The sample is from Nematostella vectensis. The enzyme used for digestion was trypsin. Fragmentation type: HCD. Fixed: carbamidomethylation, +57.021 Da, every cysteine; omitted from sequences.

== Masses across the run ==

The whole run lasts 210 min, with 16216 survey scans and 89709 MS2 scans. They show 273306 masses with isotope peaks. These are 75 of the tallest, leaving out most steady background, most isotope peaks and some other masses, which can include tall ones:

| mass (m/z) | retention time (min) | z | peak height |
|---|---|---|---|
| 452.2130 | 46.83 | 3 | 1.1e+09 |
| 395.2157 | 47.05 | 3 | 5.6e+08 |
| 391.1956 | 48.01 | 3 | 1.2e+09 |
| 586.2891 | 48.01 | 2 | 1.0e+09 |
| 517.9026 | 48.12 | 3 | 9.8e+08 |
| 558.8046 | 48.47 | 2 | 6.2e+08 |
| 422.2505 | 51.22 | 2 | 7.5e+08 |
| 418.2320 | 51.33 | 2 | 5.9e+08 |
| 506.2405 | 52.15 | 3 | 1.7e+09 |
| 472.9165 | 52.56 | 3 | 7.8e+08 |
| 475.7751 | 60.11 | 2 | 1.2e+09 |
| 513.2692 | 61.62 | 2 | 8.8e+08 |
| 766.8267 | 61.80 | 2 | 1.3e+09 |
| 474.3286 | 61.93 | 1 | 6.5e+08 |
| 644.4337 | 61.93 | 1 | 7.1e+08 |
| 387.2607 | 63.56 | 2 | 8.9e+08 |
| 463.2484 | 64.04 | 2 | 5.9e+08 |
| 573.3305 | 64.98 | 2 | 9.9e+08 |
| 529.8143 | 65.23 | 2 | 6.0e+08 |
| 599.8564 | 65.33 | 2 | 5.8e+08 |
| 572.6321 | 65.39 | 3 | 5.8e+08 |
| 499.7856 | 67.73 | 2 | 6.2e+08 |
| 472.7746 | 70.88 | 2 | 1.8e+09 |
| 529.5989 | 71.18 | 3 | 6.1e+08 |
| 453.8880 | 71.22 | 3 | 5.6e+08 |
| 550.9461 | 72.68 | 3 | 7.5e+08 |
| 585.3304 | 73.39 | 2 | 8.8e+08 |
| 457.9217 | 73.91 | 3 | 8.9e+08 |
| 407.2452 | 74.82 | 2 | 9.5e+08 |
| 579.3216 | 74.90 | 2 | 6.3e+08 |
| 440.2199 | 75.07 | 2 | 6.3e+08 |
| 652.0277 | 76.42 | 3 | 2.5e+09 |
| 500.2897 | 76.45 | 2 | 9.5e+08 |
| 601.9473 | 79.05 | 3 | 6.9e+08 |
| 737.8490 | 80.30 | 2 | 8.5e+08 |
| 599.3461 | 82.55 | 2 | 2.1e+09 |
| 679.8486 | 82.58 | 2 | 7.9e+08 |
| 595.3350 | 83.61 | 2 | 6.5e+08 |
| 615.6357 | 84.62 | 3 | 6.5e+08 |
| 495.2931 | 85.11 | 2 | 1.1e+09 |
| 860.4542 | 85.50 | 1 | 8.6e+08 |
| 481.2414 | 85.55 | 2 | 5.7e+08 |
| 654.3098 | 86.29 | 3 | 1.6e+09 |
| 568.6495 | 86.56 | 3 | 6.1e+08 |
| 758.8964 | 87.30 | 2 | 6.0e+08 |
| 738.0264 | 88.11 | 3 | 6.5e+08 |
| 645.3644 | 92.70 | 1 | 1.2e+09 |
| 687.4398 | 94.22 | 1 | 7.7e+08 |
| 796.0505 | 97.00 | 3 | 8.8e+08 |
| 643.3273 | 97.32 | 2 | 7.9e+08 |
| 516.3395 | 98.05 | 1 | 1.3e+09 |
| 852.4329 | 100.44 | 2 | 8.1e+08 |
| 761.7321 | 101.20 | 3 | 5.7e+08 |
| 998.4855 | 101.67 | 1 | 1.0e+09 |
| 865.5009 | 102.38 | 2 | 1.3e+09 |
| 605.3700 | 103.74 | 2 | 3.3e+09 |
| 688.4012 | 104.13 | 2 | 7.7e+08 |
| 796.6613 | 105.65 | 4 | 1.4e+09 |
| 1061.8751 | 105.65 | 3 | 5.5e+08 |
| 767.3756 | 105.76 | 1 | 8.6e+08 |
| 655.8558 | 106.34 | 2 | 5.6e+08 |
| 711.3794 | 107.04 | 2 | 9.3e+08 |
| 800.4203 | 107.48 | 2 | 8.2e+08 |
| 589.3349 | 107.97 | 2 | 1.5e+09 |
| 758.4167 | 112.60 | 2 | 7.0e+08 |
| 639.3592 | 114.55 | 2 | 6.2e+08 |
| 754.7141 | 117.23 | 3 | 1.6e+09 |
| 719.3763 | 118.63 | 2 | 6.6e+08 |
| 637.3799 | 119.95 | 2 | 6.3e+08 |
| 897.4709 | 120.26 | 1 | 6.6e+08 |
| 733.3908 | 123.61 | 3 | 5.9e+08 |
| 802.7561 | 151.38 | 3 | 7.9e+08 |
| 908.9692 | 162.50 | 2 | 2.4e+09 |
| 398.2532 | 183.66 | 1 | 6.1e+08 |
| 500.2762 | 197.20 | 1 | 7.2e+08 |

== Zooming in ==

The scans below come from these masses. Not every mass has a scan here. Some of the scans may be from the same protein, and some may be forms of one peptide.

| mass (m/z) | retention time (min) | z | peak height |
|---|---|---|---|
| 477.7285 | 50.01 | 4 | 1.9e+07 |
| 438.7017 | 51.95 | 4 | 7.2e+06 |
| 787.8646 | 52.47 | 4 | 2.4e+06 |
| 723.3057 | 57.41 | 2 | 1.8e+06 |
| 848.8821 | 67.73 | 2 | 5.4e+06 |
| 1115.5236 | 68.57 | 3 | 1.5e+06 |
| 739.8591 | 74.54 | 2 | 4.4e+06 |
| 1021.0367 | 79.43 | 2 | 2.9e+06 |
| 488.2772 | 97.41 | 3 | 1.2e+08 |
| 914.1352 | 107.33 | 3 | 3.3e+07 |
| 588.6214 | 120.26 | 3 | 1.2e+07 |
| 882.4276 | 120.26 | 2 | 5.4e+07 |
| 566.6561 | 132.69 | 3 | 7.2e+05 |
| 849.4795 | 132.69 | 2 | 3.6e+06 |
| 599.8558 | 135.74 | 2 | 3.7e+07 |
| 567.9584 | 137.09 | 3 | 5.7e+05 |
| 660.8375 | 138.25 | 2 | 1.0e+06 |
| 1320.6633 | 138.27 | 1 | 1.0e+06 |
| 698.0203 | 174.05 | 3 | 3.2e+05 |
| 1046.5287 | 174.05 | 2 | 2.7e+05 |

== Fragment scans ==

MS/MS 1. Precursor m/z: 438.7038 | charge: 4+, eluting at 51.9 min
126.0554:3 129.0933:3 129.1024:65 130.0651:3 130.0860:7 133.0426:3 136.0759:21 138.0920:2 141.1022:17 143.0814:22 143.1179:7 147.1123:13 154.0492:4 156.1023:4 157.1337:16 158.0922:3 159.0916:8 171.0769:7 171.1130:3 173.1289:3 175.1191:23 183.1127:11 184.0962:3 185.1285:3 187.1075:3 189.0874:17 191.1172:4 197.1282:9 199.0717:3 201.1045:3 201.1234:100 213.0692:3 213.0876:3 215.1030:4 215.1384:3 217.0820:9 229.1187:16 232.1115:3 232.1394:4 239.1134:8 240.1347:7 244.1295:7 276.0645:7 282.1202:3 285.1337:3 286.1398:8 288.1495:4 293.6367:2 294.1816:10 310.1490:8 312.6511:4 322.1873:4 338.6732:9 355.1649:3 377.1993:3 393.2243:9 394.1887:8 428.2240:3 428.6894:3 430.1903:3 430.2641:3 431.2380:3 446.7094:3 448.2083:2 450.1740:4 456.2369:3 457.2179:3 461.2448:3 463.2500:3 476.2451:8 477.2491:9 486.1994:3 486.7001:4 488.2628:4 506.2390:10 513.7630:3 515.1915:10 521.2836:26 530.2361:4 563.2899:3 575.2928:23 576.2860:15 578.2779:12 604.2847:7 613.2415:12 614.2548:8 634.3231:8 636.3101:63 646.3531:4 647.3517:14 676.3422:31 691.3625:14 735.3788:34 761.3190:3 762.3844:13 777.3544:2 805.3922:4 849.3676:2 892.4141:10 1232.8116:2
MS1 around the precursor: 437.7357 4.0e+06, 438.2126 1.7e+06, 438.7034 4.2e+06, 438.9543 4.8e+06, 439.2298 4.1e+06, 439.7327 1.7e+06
Top candidate: DLEKDCVSETSGHFK
Confidence: very high
Other possibilities: -
From: Annexin (NEMVEDRAFT_v1g195888, A7T6G0)
Annotated peaks:
147.1123,y1
294.1816,y2
431.2380,y3
488.2628,y4
575.2928,y5
288.1495,y5²⁺
676.3422,y6
338.6732,y6²⁺
805.3922,y7
892.4141,y8
446.7094,y8²⁺
229.1187,b2
761.3190,b6
129.1024,y1-H2O
130.0860,y1-NH3
394.1887,y7-H2O²⁺
201.1234,a2
282.1202,int. SGH
133.0426,imm C(cam)

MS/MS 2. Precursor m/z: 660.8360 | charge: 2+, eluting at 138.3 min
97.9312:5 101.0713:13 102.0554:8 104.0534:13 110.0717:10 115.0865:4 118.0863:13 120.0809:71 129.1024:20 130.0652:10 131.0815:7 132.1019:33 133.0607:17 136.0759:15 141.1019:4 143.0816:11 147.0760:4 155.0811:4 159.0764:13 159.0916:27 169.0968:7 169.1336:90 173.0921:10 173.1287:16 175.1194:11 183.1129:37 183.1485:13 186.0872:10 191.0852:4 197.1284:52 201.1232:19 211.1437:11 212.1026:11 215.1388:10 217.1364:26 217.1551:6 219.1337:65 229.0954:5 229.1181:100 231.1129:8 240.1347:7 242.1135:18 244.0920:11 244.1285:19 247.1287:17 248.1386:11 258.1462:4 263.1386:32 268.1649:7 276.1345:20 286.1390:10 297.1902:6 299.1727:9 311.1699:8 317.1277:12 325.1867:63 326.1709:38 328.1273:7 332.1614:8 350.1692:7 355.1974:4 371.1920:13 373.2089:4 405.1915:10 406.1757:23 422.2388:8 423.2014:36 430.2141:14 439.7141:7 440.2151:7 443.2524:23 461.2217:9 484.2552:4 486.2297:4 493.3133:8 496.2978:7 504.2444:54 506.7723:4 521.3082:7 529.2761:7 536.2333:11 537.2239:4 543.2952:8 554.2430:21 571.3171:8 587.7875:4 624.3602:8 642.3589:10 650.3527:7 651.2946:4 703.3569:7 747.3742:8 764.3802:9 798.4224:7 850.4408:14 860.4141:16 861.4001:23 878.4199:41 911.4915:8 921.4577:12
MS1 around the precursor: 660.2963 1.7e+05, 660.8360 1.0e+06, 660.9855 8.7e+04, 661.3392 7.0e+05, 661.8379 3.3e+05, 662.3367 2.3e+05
Top candidate: QFFMPLNPVEV
Confidence: very high
Other possibilities: -
From: RRM domain-containing protein (NEMVEDRAFT_v1g115454, A7SEP3)
Annotated peaks:
118.0863,y1
247.1287,y2
443.2524,y4
276.1345,b2
423.2014,b3
554.2430,b4
651.2946,b5
764.3802,b6
878.4199,b7
229.1181,y2-H2O
405.1915,b3-H2O
406.1757,b3-NH3
536.2333,b4-H2O
860.4141,b7-H2O
861.4001,b7-NH3
101.0713,a1
248.1386,a2
311.1699,int. NPV
325.1867,int. PLN
326.1709,int. PVE
422.2388,int. PLNP
440.2151,int. NPVE
521.3082,int. PLNPV
650.3527,int. PLNPVE
102.0554,imm E
104.0534,imm M
120.0809,imm F

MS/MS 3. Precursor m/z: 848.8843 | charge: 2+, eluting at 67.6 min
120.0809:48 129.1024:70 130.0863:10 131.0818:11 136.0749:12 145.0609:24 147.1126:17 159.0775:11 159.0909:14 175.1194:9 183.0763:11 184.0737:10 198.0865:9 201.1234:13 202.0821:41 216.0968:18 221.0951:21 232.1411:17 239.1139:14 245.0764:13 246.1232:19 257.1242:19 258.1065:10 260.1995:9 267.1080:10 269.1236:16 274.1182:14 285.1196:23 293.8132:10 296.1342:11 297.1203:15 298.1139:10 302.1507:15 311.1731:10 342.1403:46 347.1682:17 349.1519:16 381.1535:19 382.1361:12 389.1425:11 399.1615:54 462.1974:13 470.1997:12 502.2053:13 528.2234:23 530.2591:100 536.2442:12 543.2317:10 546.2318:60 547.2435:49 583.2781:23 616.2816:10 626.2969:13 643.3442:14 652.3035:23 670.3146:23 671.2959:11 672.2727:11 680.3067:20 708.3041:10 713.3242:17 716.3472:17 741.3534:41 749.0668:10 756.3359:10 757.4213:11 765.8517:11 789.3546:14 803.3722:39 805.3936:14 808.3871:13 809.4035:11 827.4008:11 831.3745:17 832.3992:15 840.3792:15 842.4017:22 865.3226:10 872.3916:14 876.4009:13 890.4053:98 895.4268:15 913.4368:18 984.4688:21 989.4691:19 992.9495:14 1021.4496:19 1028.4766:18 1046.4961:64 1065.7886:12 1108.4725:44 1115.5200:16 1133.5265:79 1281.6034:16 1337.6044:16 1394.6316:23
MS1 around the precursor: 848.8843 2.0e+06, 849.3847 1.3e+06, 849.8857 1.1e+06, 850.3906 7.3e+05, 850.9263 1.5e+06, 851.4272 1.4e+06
Top candidate: SGGTGGFSGVSSTGHTVAM
Confidence: very high
Other possibilities: -
From: RRM domain-containing protein (NEMVEDRAFT_v1g115454, A7SEP3)
Annotated peaks:
221.0951,y2
716.3472,y7
803.3722,y8
890.4053,y9
989.4691,y10
1046.4961,y11
1133.5265,y12
1337.6044,y14
1394.6316,y15
145.0609,b2
202.0821,b3
708.3041,b9
302.1507,y3-H2O
872.3916,y9-H2O
1028.4766,y11-H2O
1115.5200,y12-H2O
184.0737,b3-H2O
285.1196,b4-H2O
342.1403,b5-H2O
399.1615,b6-H2O
546.2318,b7-H2O
789.3546,b10-H2O
680.3067,b16-H2O²⁺
840.3792,parent-NH3²⁺
198.0865,int. GGT-H2O
216.0968,int. GGT
296.1342,int. TGH
349.1519,int. GGFS
120.0809,imm F

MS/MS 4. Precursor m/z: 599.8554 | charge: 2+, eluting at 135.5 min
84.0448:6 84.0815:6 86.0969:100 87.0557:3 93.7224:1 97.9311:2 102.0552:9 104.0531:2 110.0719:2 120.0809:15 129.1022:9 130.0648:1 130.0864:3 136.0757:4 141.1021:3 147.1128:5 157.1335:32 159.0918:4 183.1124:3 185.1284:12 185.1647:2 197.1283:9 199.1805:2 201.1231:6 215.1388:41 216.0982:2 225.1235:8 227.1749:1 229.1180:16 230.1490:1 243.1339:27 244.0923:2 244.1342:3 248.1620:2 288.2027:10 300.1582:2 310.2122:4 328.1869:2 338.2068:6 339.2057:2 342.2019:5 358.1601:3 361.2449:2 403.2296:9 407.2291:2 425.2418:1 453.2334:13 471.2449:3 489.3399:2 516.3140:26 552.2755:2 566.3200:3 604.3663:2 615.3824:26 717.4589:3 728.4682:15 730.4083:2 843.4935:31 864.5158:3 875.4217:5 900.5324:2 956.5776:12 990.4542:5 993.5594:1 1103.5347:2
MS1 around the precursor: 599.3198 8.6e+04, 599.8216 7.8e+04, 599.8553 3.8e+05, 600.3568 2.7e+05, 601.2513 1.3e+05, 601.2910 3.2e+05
Top candidate: unassigned

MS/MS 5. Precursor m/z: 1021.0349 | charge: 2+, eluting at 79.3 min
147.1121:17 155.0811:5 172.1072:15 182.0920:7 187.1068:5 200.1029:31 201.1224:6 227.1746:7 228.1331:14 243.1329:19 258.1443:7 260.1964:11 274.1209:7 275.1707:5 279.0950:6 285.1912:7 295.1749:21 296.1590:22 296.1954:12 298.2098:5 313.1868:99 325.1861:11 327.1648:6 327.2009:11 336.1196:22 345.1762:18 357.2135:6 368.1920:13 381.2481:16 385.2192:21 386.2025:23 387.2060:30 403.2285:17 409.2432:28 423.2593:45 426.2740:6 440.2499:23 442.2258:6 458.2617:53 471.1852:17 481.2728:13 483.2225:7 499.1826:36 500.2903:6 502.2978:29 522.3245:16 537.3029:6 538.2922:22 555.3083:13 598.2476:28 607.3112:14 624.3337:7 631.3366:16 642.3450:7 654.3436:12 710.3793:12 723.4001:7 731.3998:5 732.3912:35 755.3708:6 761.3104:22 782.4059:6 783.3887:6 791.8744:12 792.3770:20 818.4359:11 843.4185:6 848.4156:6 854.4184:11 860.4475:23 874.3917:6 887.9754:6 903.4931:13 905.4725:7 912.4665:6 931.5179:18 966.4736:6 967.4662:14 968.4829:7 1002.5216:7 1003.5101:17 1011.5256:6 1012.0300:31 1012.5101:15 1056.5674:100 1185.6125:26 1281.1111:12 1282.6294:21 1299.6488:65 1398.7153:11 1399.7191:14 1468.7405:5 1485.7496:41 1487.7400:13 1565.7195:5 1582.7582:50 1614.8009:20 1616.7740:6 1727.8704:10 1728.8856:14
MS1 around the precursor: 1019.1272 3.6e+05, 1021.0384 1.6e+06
Top candidate: QALLESVNEPVQTEVQQK isolated at M+1
Confidence: very high
Other possibilities: -
From: Titin-like (NEMVEDRAFT_v1g198679, A7RL36)
Annotated peaks:
147.1121,y1
275.1707,y2
403.2285,y3
502.2978,y4
631.3366,y5
732.3912,y6
860.4475,y7
1056.5674,y9
1185.6125,y10
1299.6488,y11
1398.7153,y12
1485.7496,y13
1614.8009,y14
1727.8704,y15
200.1029,b2
313.1868,b3
426.2740,b4
555.3083,b5
642.3450,b6
258.1443,y2-NH3
385.2192,y3-H2O
386.2025,y3-NH3
843.4185,y7-NH3
1282.6294,y11-NH3
1468.7405,y13-NH3
912.4665,y16-NH3²⁺
182.0920,b2-H2O
295.1749,b3-H2O
296.1590,b3-NH3
409.2432,b4-NH3
537.3029,b5-H2O
538.2922,b5-NH3
624.3337,b6-H2O
723.4001,b7-H2O
966.4736,b9-H2O
967.4662,b9-NH3
172.1072,a2
285.1912,a3
1011.5256,parent-H2O²⁺
1012.0300,parent-NH3²⁺
187.1068,int. SV
227.1746,int. LL
228.1331,int. VQ
243.1329,int. LE
298.2098,int. ALL
325.1861,int. PVQ
654.3436,int. PVQTEV
1399.7191,y12 iso1
1728.8856,y15 iso1

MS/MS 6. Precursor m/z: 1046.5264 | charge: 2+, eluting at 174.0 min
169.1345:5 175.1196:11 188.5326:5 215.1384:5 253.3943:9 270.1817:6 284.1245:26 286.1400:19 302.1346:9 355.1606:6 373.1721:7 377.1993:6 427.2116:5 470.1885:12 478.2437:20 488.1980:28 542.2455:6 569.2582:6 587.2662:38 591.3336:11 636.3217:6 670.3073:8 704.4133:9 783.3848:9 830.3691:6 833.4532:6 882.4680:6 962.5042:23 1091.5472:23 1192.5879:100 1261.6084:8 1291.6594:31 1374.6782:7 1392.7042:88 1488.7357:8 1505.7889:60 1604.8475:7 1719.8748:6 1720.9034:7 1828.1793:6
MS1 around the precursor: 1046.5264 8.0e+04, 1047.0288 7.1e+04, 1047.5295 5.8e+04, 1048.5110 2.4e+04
Top candidate: DSVADVITVTEEEIITAMR
Confidence: very high
Other possibilities: -
From: Tryptophan synthase beta chain-like PALP domain-containing protein (NEMVEDRAFT_v1g133695, A7SV74)
Annotated peaks:
175.1196,y1
377.1993,y3
478.2437,y4
591.3336,y5
704.4133,y6
833.4532,y7
962.5042,y8
1091.5472,y9
1192.5879,y10
1291.6594,y11
1392.7042,y12
1505.7889,y13
1604.8475,y14
1719.8748,y15
302.1346,b3
373.1721,b4
488.1980,b5
587.2662,b6
1374.6782,y12-H2O
284.1245,b3-H2O
355.1606,b4-H2O
470.1885,b5-H2O
569.2582,b6-H2O
783.3848,b8-H2O
882.4680,b9-H2O
215.1384,int. IT
286.1400,int. VAD

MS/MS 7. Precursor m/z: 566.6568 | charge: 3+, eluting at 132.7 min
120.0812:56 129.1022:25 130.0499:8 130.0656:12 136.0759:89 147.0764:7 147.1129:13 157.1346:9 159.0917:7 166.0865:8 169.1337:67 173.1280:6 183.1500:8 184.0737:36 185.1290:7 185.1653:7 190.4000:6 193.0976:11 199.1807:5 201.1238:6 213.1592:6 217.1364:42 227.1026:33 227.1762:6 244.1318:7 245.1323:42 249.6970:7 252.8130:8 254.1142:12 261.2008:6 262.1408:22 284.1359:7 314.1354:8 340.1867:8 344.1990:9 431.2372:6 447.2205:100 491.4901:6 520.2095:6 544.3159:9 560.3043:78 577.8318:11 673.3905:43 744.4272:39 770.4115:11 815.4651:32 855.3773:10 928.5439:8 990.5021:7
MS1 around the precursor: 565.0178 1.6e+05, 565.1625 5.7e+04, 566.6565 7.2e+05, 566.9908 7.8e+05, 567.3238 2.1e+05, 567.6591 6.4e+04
Top candidate: LMVLSPELAAILGQDK
Confidence: very high
Other possibilities: -
From: Uncharacterized protein (NEMVEDRAFT_v1g241781, A7RZK2)
Annotated peaks:
147.1129,y1
262.1408,y2
447.2205,y4
560.3043,y5
673.3905,y6
744.4272,y7
815.4651,y8
928.5439,y9
577.8318,y11²⁺
245.1323,b2
344.1990,b3
544.3159,b5
770.4115,b7
129.1022,y1-H2O
244.1318,y2-H2O
217.1364,a2
157.1346,int. LA-CO
173.1280,int. LS-CO
185.1290,int. LA
185.1653,int. VL-CO
199.1807,int. IL-CO
201.1238,int. LS
213.1592,int. VL
227.1026,int. PE
227.1762,int. IL
314.1354,int. SPE
340.1867,int. PEL

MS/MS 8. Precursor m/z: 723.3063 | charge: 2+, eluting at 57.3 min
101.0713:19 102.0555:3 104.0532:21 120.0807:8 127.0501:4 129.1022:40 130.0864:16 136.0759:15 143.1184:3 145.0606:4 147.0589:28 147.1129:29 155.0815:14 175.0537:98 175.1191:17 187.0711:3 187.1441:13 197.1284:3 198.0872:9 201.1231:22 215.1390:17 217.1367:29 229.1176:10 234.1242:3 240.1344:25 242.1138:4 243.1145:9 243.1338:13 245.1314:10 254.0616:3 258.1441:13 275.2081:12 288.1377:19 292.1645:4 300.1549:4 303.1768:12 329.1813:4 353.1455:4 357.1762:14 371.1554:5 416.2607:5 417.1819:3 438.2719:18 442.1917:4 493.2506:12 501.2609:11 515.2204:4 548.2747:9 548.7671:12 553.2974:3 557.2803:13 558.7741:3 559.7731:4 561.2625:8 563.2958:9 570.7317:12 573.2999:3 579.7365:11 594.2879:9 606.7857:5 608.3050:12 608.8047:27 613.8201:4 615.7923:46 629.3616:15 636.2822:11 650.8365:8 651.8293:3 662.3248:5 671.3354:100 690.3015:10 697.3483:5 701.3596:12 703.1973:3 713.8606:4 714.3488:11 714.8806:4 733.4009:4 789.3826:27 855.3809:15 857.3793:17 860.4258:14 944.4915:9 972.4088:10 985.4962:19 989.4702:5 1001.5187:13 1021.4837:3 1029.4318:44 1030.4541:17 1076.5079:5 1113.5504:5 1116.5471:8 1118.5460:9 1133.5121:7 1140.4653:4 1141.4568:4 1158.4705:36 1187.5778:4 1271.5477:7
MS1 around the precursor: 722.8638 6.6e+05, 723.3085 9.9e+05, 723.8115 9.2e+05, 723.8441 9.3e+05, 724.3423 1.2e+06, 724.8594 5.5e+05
Top candidate: (carb)-MIEGDCSGDYKK
Confidence: high
Other possibilities: -
From: Annexin (NEMVEDRAFT_v1g195888, A7T6G0)
Annotated peaks:
147.1129,y1
275.2081,y2
438.2719,y3
553.2974,y4
697.3483,y6
857.3793,y7
972.4088,y8
1029.4318,y9
515.2204,y9²⁺
1158.4705,y10
579.7365,y10²⁺
1271.5477,y11
636.2822,y11²⁺
175.0537,b1
288.1377,b2
417.1819,b3
129.1022,y1-H2O
130.0864,y1-NH3
1140.4653,y10-H2O
1141.4568,y10-NH3
570.7317,y10-H2O²⁺
147.0589,a1
300.1549,int. IEG
102.0555,imm E
104.0532,imm M
136.0759,imm Y

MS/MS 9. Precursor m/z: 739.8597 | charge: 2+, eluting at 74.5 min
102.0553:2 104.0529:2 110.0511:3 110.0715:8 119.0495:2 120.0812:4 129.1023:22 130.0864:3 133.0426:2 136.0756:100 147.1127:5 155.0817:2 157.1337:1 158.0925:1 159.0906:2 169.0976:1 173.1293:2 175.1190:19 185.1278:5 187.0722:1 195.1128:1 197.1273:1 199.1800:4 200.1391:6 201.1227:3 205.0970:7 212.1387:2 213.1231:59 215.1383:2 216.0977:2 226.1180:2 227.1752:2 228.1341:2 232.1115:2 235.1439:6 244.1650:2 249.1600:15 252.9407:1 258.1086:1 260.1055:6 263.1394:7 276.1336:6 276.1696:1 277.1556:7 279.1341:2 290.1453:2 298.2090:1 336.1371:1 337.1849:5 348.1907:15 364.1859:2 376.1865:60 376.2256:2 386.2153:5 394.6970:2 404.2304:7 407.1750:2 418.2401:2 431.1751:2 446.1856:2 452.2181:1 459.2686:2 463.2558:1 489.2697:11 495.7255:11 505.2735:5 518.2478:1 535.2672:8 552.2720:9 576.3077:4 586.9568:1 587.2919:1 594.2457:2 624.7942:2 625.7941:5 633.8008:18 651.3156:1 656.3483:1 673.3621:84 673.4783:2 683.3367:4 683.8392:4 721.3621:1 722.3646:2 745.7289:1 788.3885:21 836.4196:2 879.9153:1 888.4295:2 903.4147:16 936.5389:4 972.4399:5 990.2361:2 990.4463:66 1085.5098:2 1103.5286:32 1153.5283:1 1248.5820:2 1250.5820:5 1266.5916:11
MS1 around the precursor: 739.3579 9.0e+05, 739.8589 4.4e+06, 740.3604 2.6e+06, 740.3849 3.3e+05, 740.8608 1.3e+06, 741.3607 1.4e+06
Top candidate: (ac)-AVYLSDDPASKDR
Confidence: very high
Other possibilities: -
From: Signal recognition particle 19 kDa protein (NEMVEDRAFT_v1g178876, A7RJY5)
Annotated peaks:
175.1190,y1
290.1453,y2
418.2401,y3
505.2735,y4
673.3621,y6
337.1849,y6²⁺
788.3885,y7
394.6970,y7²⁺
990.4463,y9
495.7255,y9²⁺
1103.5286,y10
552.2720,y10²⁺
1266.5916,y11
633.8008,y11²⁺
683.3367,y12²⁺
213.1231,b2
376.1865,b3
489.2697,b4
576.3077,b5
903.4147,b8
158.0925,y1-NH3
972.4399,y9-H2O
1085.5098,y10-H2O
1248.5820,y11-H2O
624.7942,y11-H2O²⁺
195.1128,b2-H2O
185.1278,a2
348.1907,a3
169.0976,int. PA
173.1293,int. LS-CO
201.1227,int. LS
235.1439,int. VY-CO
249.1600,int. YL-CO
263.1394,int. VY
277.1556,int. YL
364.1859,int. YLS
376.2256,int. VYL
431.1751,int. LSDD
463.2558,int. VYLS
136.0756,imm Y
683.8392,y12²⁺ iso1

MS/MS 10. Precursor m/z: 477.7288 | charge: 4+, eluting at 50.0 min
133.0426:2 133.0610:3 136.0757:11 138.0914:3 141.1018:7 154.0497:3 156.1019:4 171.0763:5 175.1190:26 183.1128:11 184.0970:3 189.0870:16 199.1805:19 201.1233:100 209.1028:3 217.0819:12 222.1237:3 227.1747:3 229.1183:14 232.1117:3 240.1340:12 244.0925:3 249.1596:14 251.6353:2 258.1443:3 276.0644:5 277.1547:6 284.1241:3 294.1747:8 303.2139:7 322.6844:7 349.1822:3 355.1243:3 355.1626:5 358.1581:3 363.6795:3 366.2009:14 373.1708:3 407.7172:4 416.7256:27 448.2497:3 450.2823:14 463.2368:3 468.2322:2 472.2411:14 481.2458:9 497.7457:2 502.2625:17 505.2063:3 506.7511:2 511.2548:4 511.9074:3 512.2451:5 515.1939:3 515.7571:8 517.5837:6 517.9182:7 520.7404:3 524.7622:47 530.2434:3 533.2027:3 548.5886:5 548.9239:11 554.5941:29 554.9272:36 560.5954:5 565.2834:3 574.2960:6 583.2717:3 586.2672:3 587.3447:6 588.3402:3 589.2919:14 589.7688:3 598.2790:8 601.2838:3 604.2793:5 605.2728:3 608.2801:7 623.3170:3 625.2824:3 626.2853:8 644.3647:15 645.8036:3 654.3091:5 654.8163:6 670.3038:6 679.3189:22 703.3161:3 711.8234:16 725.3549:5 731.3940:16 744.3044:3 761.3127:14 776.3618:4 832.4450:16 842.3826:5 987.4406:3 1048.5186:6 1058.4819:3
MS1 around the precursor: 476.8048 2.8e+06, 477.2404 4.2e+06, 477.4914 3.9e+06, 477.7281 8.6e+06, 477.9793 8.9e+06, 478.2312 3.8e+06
Relative to scan 1, the neutral mass is about 156.10 Da heavier. Shared peaks include scan 1's b2 and b6. Shifted by that mass: that scan's y1 to 303.2139 (y2 here), y2 to 450.2823 (y3 here), y3 to 587.3447 (y4 here), y4 to 644.3647 (y5 here), y5 to 731.3940 (y6 here).
Top candidate: DLEKDCVSETSGHFKR
Confidence: very high
Other possibilities: -
From: Annexin (NEMVEDRAFT_v1g195888, A7T6G0)
Annotated peaks:
175.1190,y1
303.2139,y2
450.2823,y3
587.3447,y4
294.1747,y4²⁺
644.3647,y5
322.6844,y5²⁺
731.3940,y6
366.2009,y6²⁺
832.4450,y7
416.7256,y7²⁺
481.2458,y8²⁺
1048.5186,y9
524.7622,y9²⁺
574.2960,y10²⁺
654.3091,y11²⁺
711.8234,y12²⁺
517.5837,y13³⁺
560.5954,y14³⁺
229.1183,b2
358.1581,b3
601.2838,b5
761.3127,b6
407.7172,y7-H2O²⁺
472.2411,y8-H2O²⁺
515.7571,y9-H2O²⁺
645.8036,y11-NH3²⁺
703.3161,y12-NH3²⁺
583.2717,b5-H2O
201.1233,a2
171.0763,int. TS-H2O
189.0870,int. TS
217.0819,int. SE
240.1340,int. EK-H2O
258.1443,int. EK
276.0644,int. DC
355.1626,int. EKD-H2O
373.1708,int. EKD
533.2027,int. EKDC
133.0426,imm C(cam)
517.9182,y13³⁺ iso1
654.8163,y11²⁺ iso1

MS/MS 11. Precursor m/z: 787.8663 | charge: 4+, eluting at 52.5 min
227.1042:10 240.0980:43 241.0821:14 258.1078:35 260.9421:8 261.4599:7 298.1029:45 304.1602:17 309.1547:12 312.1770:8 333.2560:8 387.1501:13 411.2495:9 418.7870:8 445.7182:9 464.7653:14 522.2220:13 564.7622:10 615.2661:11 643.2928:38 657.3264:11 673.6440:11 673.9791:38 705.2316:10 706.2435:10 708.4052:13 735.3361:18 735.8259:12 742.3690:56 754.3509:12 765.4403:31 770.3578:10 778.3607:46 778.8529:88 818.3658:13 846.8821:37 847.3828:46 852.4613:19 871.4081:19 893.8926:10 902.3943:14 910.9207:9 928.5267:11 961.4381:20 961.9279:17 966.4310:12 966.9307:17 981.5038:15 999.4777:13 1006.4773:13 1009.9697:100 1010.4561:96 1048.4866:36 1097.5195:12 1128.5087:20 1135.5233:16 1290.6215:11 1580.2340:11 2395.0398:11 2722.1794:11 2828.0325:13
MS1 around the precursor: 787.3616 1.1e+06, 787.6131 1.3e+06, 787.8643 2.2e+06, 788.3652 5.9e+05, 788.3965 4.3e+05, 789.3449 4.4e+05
Top candidate: KQEEQVEQEPTQGEELEESETKQEER isolated at M+2
Confidence: high
Other possibilities: -
From: Titin-like (NEMVEDRAFT_v1g198679, A7RL36)
Annotated peaks:
304.1602,y2
1006.4773,y8
1135.5233,y9
818.3658,y13²⁺
846.8821,y14²⁺
910.9207,y15²⁺
961.4381,y16²⁺
1009.9697,y17²⁺
673.6440,y17³⁺
643.2928,b5
742.3690,b6
871.4081,b7
999.4777,b8
1128.5087,b9
564.7622,b9²⁺
902.3943,y15-NH3²⁺
387.1501,int. QEE
673.9791,y17³⁺ iso1
847.3828,y14²⁺ iso1

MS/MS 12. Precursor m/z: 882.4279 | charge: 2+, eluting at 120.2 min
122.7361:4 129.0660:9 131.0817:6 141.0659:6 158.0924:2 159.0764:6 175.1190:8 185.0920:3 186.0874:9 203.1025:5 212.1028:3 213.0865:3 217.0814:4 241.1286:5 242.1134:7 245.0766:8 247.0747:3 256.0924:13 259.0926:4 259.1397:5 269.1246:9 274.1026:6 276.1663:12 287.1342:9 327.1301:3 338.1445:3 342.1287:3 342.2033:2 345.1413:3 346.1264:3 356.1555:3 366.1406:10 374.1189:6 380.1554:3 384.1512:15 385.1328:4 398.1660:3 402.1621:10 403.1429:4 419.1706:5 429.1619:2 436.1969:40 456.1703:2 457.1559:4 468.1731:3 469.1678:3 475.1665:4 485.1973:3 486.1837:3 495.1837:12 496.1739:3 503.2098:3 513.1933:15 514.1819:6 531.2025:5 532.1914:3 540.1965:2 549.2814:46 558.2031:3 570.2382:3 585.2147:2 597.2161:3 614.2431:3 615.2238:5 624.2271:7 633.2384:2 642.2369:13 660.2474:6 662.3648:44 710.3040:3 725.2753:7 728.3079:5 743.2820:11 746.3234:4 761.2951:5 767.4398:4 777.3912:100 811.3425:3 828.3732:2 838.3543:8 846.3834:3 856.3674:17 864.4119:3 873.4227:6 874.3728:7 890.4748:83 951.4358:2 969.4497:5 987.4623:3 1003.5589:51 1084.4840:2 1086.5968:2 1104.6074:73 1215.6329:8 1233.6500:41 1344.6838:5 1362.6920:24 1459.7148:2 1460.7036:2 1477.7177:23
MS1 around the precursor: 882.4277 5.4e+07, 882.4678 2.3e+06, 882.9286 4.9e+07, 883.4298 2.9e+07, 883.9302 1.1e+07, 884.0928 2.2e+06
Top candidate: GAGTDEETLIDILCTR
Confidence: very high
Other possibilities: -
From: Annexin (NEMVEDRAFT_v1g195888, A7T6G0)
Annotated peaks:
175.1190,y1
276.1663,y2
436.1969,y3
549.2814,y4
662.3648,y5
777.3912,y6
890.4748,y7
1003.5589,y8
1104.6074,y9
1233.6500,y10
1362.6920,y11
1477.7177,y12
129.0660,b2
186.0874,b3
287.1342,b4
402.1621,b5
531.2025,b6
660.2474,b7
761.2951,b8
874.3728,b9
987.4623,b10
259.1397,y2-NH3
419.1706,y3-NH3
1086.5968,y9-H2O
1215.6329,y10-H2O
1344.6838,y11-H2O
1459.7148,y12-H2O
1460.7036,y12-NH3
269.1246,b4-H2O
384.1512,b5-H2O
513.1933,b6-H2O
642.2369,b7-H2O
743.2820,b8-H2O
856.3674,b9-H2O
969.4497,b10-H2O
1084.4840,b11-H2O
158.0924,a3
503.2098,a6
846.3834,a9
873.4227,parent-H2O²⁺
131.0817,int. GT-CO
141.0659,int. GT-H2O
159.0764,int. GT
217.0814,int. TD
245.0766,int. DE
256.0924,int. GTD-H2O
259.0926,int. EE
274.1026,int. GTD
342.2033,int. LID
345.1413,int. AGTD
346.1264,int. TDE
374.1189,int. DEE
403.1429,int. GTDE
475.1665,int. TDEE

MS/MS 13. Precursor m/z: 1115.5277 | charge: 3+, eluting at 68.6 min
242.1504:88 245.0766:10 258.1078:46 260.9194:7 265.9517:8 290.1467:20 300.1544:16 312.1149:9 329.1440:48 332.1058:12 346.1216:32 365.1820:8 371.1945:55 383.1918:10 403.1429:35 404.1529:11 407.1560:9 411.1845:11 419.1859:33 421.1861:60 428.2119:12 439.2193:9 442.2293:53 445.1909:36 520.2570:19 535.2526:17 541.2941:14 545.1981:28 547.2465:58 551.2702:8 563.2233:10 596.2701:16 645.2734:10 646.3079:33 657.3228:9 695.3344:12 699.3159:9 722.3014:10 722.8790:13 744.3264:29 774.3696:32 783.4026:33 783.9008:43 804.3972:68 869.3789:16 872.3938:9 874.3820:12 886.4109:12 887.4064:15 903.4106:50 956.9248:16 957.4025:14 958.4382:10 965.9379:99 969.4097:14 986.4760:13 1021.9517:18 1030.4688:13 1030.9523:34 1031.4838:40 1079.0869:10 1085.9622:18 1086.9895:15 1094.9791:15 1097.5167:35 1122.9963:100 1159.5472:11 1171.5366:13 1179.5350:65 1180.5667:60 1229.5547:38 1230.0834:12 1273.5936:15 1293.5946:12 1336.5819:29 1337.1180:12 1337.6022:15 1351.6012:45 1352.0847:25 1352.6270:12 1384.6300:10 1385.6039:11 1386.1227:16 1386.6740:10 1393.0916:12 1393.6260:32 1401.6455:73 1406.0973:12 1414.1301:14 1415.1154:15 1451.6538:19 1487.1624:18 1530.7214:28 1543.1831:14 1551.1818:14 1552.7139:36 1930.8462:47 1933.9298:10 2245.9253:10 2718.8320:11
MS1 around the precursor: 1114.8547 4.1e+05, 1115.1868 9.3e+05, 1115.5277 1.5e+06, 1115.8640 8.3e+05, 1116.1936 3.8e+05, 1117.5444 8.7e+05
Top candidate: LQEAVTDEVIGQEPSSEEQNQKEQVQEDR isolated at M+2
Confidence: very high
Other possibilities: -
From: Titin-like (NEMVEDRAFT_v1g198679, A7RL36)
Annotated peaks:
290.1467,y2
419.1859,y3
547.2465,y4
646.3079,y5
774.3696,y6
903.4106,y7
1159.5472,y9
1273.5936,y10
1401.6455,y11
1530.7214,y12
1930.8462,y16
965.9379,y16²⁺
1030.4688,y17²⁺
1122.9963,y19²⁺
1179.5350,y20²⁺
1293.5946,y22²⁺
1551.1818,y27²⁺
242.1504,b2
371.1945,b3
442.2293,b4
541.2941,b5
886.4109,b8
1384.6300,y11-NH3
956.9248,y16-H2O²⁺
1021.9517,y17-NH3²⁺
1085.9622,y18-NH3²⁺
1393.0916,y24-NH3²⁺
869.3789,b8-NH3
245.0766,int. DE
258.1078,int. QE
300.1544,int. EAV
329.1440,int. QEA
346.1216,int. TDE
428.2119,int. QEAV
445.1909,int. VTDE
887.4064,b8 iso1

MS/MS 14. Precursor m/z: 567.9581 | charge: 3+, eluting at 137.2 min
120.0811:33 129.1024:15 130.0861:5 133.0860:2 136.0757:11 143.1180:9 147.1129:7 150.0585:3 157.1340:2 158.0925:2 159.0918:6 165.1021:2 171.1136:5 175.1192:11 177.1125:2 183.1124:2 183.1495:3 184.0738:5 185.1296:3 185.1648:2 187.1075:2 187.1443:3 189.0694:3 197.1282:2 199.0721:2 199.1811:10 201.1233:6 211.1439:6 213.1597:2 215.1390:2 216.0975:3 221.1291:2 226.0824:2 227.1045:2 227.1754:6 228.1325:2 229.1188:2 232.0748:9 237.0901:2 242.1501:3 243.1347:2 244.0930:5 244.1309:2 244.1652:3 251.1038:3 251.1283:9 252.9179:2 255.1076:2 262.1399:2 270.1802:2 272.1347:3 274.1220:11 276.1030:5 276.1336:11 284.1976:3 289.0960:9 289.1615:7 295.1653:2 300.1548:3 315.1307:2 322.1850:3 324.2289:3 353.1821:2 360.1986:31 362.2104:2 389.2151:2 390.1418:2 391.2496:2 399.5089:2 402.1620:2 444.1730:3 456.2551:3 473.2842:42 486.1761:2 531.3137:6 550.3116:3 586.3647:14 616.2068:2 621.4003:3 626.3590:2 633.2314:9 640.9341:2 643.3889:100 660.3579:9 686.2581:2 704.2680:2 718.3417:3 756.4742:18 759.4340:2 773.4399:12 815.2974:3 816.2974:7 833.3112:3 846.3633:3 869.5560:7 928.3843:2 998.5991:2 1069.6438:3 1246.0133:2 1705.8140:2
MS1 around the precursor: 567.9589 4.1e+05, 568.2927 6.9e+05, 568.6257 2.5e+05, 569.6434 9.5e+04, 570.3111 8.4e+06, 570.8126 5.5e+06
Top candidate: (carb)-GMGTNEAELIGILANR
Confidence: moderate
Other possibilities: -
From: Annexin (NEMVEDRAFT_v1g195888, A7T6G0), if the peptide is right
Annotated peaks:
175.1192,y1
289.1615,y2
360.1986,y3
473.2842,y4
586.3647,y5
643.3889,y6
756.4742,y7
869.5560,y8
998.5991,y9
1069.6438,y10
232.0748,b2
289.0960,b3
390.1418,b4
633.2314,b6
704.2680,b7
833.3112,b8
158.0925,y1-NH3
272.1347,y2-NH3
456.2551,y4-NH3
626.3590,y6-NH3
486.1761,b5-H2O
616.2068,b6-NH3
686.2581,b7-H2O
815.2974,b8-H2O
928.3843,b9-H2O
143.1180,int. IG-CO
157.1340,int. LA-CO
171.1136,int. IG
185.1296,int. LA
189.0694,int. MG
199.1811,int. LI-CO
215.1390,int. EL-CO
216.0975,int. TN
226.0824,int. NE-H2O
227.1754,int. LI
243.1347,int. EL
244.0930,int. NE
284.1976,int. LIG
315.1307,int. NEA
402.1620,int. GTNE
444.1730,int. NEAE

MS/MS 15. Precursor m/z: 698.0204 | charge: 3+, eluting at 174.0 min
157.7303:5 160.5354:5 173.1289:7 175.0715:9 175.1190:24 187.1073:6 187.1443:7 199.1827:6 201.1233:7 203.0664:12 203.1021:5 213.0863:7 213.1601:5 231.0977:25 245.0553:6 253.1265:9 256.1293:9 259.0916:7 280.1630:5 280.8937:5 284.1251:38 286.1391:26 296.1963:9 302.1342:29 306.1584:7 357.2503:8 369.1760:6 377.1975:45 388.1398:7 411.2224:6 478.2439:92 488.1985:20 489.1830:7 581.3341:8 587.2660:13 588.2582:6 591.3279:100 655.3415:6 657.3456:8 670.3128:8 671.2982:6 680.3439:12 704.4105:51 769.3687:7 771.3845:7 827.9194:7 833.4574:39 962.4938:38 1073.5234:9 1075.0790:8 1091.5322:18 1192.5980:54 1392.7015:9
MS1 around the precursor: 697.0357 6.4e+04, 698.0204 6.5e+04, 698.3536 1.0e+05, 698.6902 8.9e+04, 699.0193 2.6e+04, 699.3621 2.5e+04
The same neutral mass as scan 6, at another charge and at about the same time. Shared peaks include that scan's y4, y5, y6, y7, y8, y9, y10 and y12.
Top candidate: DSVADVITVTEEEIITAMR
Confidence: very high
Other possibilities: -
From: Tryptophan synthase beta chain-like PALP domain-containing protein (NEMVEDRAFT_v1g133695, A7SV74)
Annotated peaks:
175.1190,y1
306.1584,y2
377.1975,y3
478.2439,y4
591.3279,y5
704.4105,y6
833.4574,y7
962.4938,y8
1091.5322,y9
1192.5980,y10
1392.7015,y12
203.0664,b2
302.1342,b3
488.1985,b5
587.2660,b6
1073.5234,y9-H2O
284.1251,b3-H2O
175.0715,a2
173.1289,int. TV-CO
187.1073,int. SV
201.1233,int. TV
203.1021,int. TE-CO
213.0863,int. TE-H2O
213.1601,int. VI
231.0977,int. TE
259.0916,int. EE
286.1391,int. VAD
489.1830,int. TEEE

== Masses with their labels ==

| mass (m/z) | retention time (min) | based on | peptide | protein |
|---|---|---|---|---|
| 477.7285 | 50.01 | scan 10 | DLEKDCVSETSGHFKR | Annexin (A7T6G0) |
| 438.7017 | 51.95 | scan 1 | DLEKDCVSETSGHFK | Annexin (A7T6G0) |
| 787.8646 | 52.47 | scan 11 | KQEEQVEQEPTQGEELEESETKQEER isolated at M+2 | Titin-like (A7RL36) |
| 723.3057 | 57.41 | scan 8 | (carb)-MIEGDCSGDYKK | Annexin (A7T6G0) |
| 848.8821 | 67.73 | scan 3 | SGGTGGFSGVSSTGHTVAM | RRM domain-containing protein (A7SEP3) |
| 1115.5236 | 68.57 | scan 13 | LQEAVTDEVIGQEPSSEEQNQKEQVQEDR isolated at M+2 | Titin-like (A7RL36) |
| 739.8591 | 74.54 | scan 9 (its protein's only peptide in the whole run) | (ac)-AVYLSDDPASKDR | Signal recognition particle 19 kDa protein (A7RJY5) (rests on one peptide) |
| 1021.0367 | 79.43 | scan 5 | QALLESVNEPVQTEVQQK isolated at M+1 | Titin-like (A7RL36) |
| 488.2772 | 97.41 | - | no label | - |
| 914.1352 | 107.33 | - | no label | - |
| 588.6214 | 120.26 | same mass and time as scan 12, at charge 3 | GAGTDEETLIDILCTR | Annexin (A7T6G0) |
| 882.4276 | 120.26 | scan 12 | GAGTDEETLIDILCTR | Annexin (A7T6G0) |
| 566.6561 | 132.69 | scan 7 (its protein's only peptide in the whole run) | LMVLSPELAAILGQDK | Uncharacterized protein (A7RZK2) (rests on one peptide) |
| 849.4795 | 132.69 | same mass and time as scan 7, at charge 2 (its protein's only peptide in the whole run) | LMVLSPELAAILGQDK | Uncharacterized protein (A7RZK2) (rests on one peptide) |
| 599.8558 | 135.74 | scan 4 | no label | - |
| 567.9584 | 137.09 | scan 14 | (carb)-GMGTNEAELIGILANR (uncertain) | Annexin (A7T6G0), if the peptide is right |
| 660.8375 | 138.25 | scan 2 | QFFMPLNPVEV | RRM domain-containing protein (A7SEP3) |
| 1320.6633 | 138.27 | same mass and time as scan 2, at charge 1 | QFFMPLNPVEV | RRM domain-containing protein (A7SEP3) |
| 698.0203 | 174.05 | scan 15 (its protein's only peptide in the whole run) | DSVADVITVTEEEIITAMR | Tryptophan synthase beta chain-like PALP domain-containing protein (A7SV74) (rests on one peptide) |
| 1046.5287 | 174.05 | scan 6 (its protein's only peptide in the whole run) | DSVADVITVTEEEIITAMR | Tryptophan synthase beta chain-like PALP domain-containing protein (A7SV74) (rests on one peptide) |

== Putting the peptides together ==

- Scans 1, 8, 10 and 12: 4 peptides of Annexin (NEMVEDRAFT_v1g195888, A7T6G0). These scans cover residues 75-90, 109-124 and 272-283 of its 292 residues. Scan 14 may belong here too.
- Scans 2 and 3: 2 peptides of RRM domain-containing protein (NEMVEDRAFT_v1g115454, A7SEP3). These scans cover residues 233-251 and 265-275 of its 354 residues.
- Scans 5, 11 and 13: 3 peptides of Titin-like (NEMVEDRAFT_v1g198679, A7RL36). These scans cover residues 27-81 and 1251-1268 of its 2279 residues.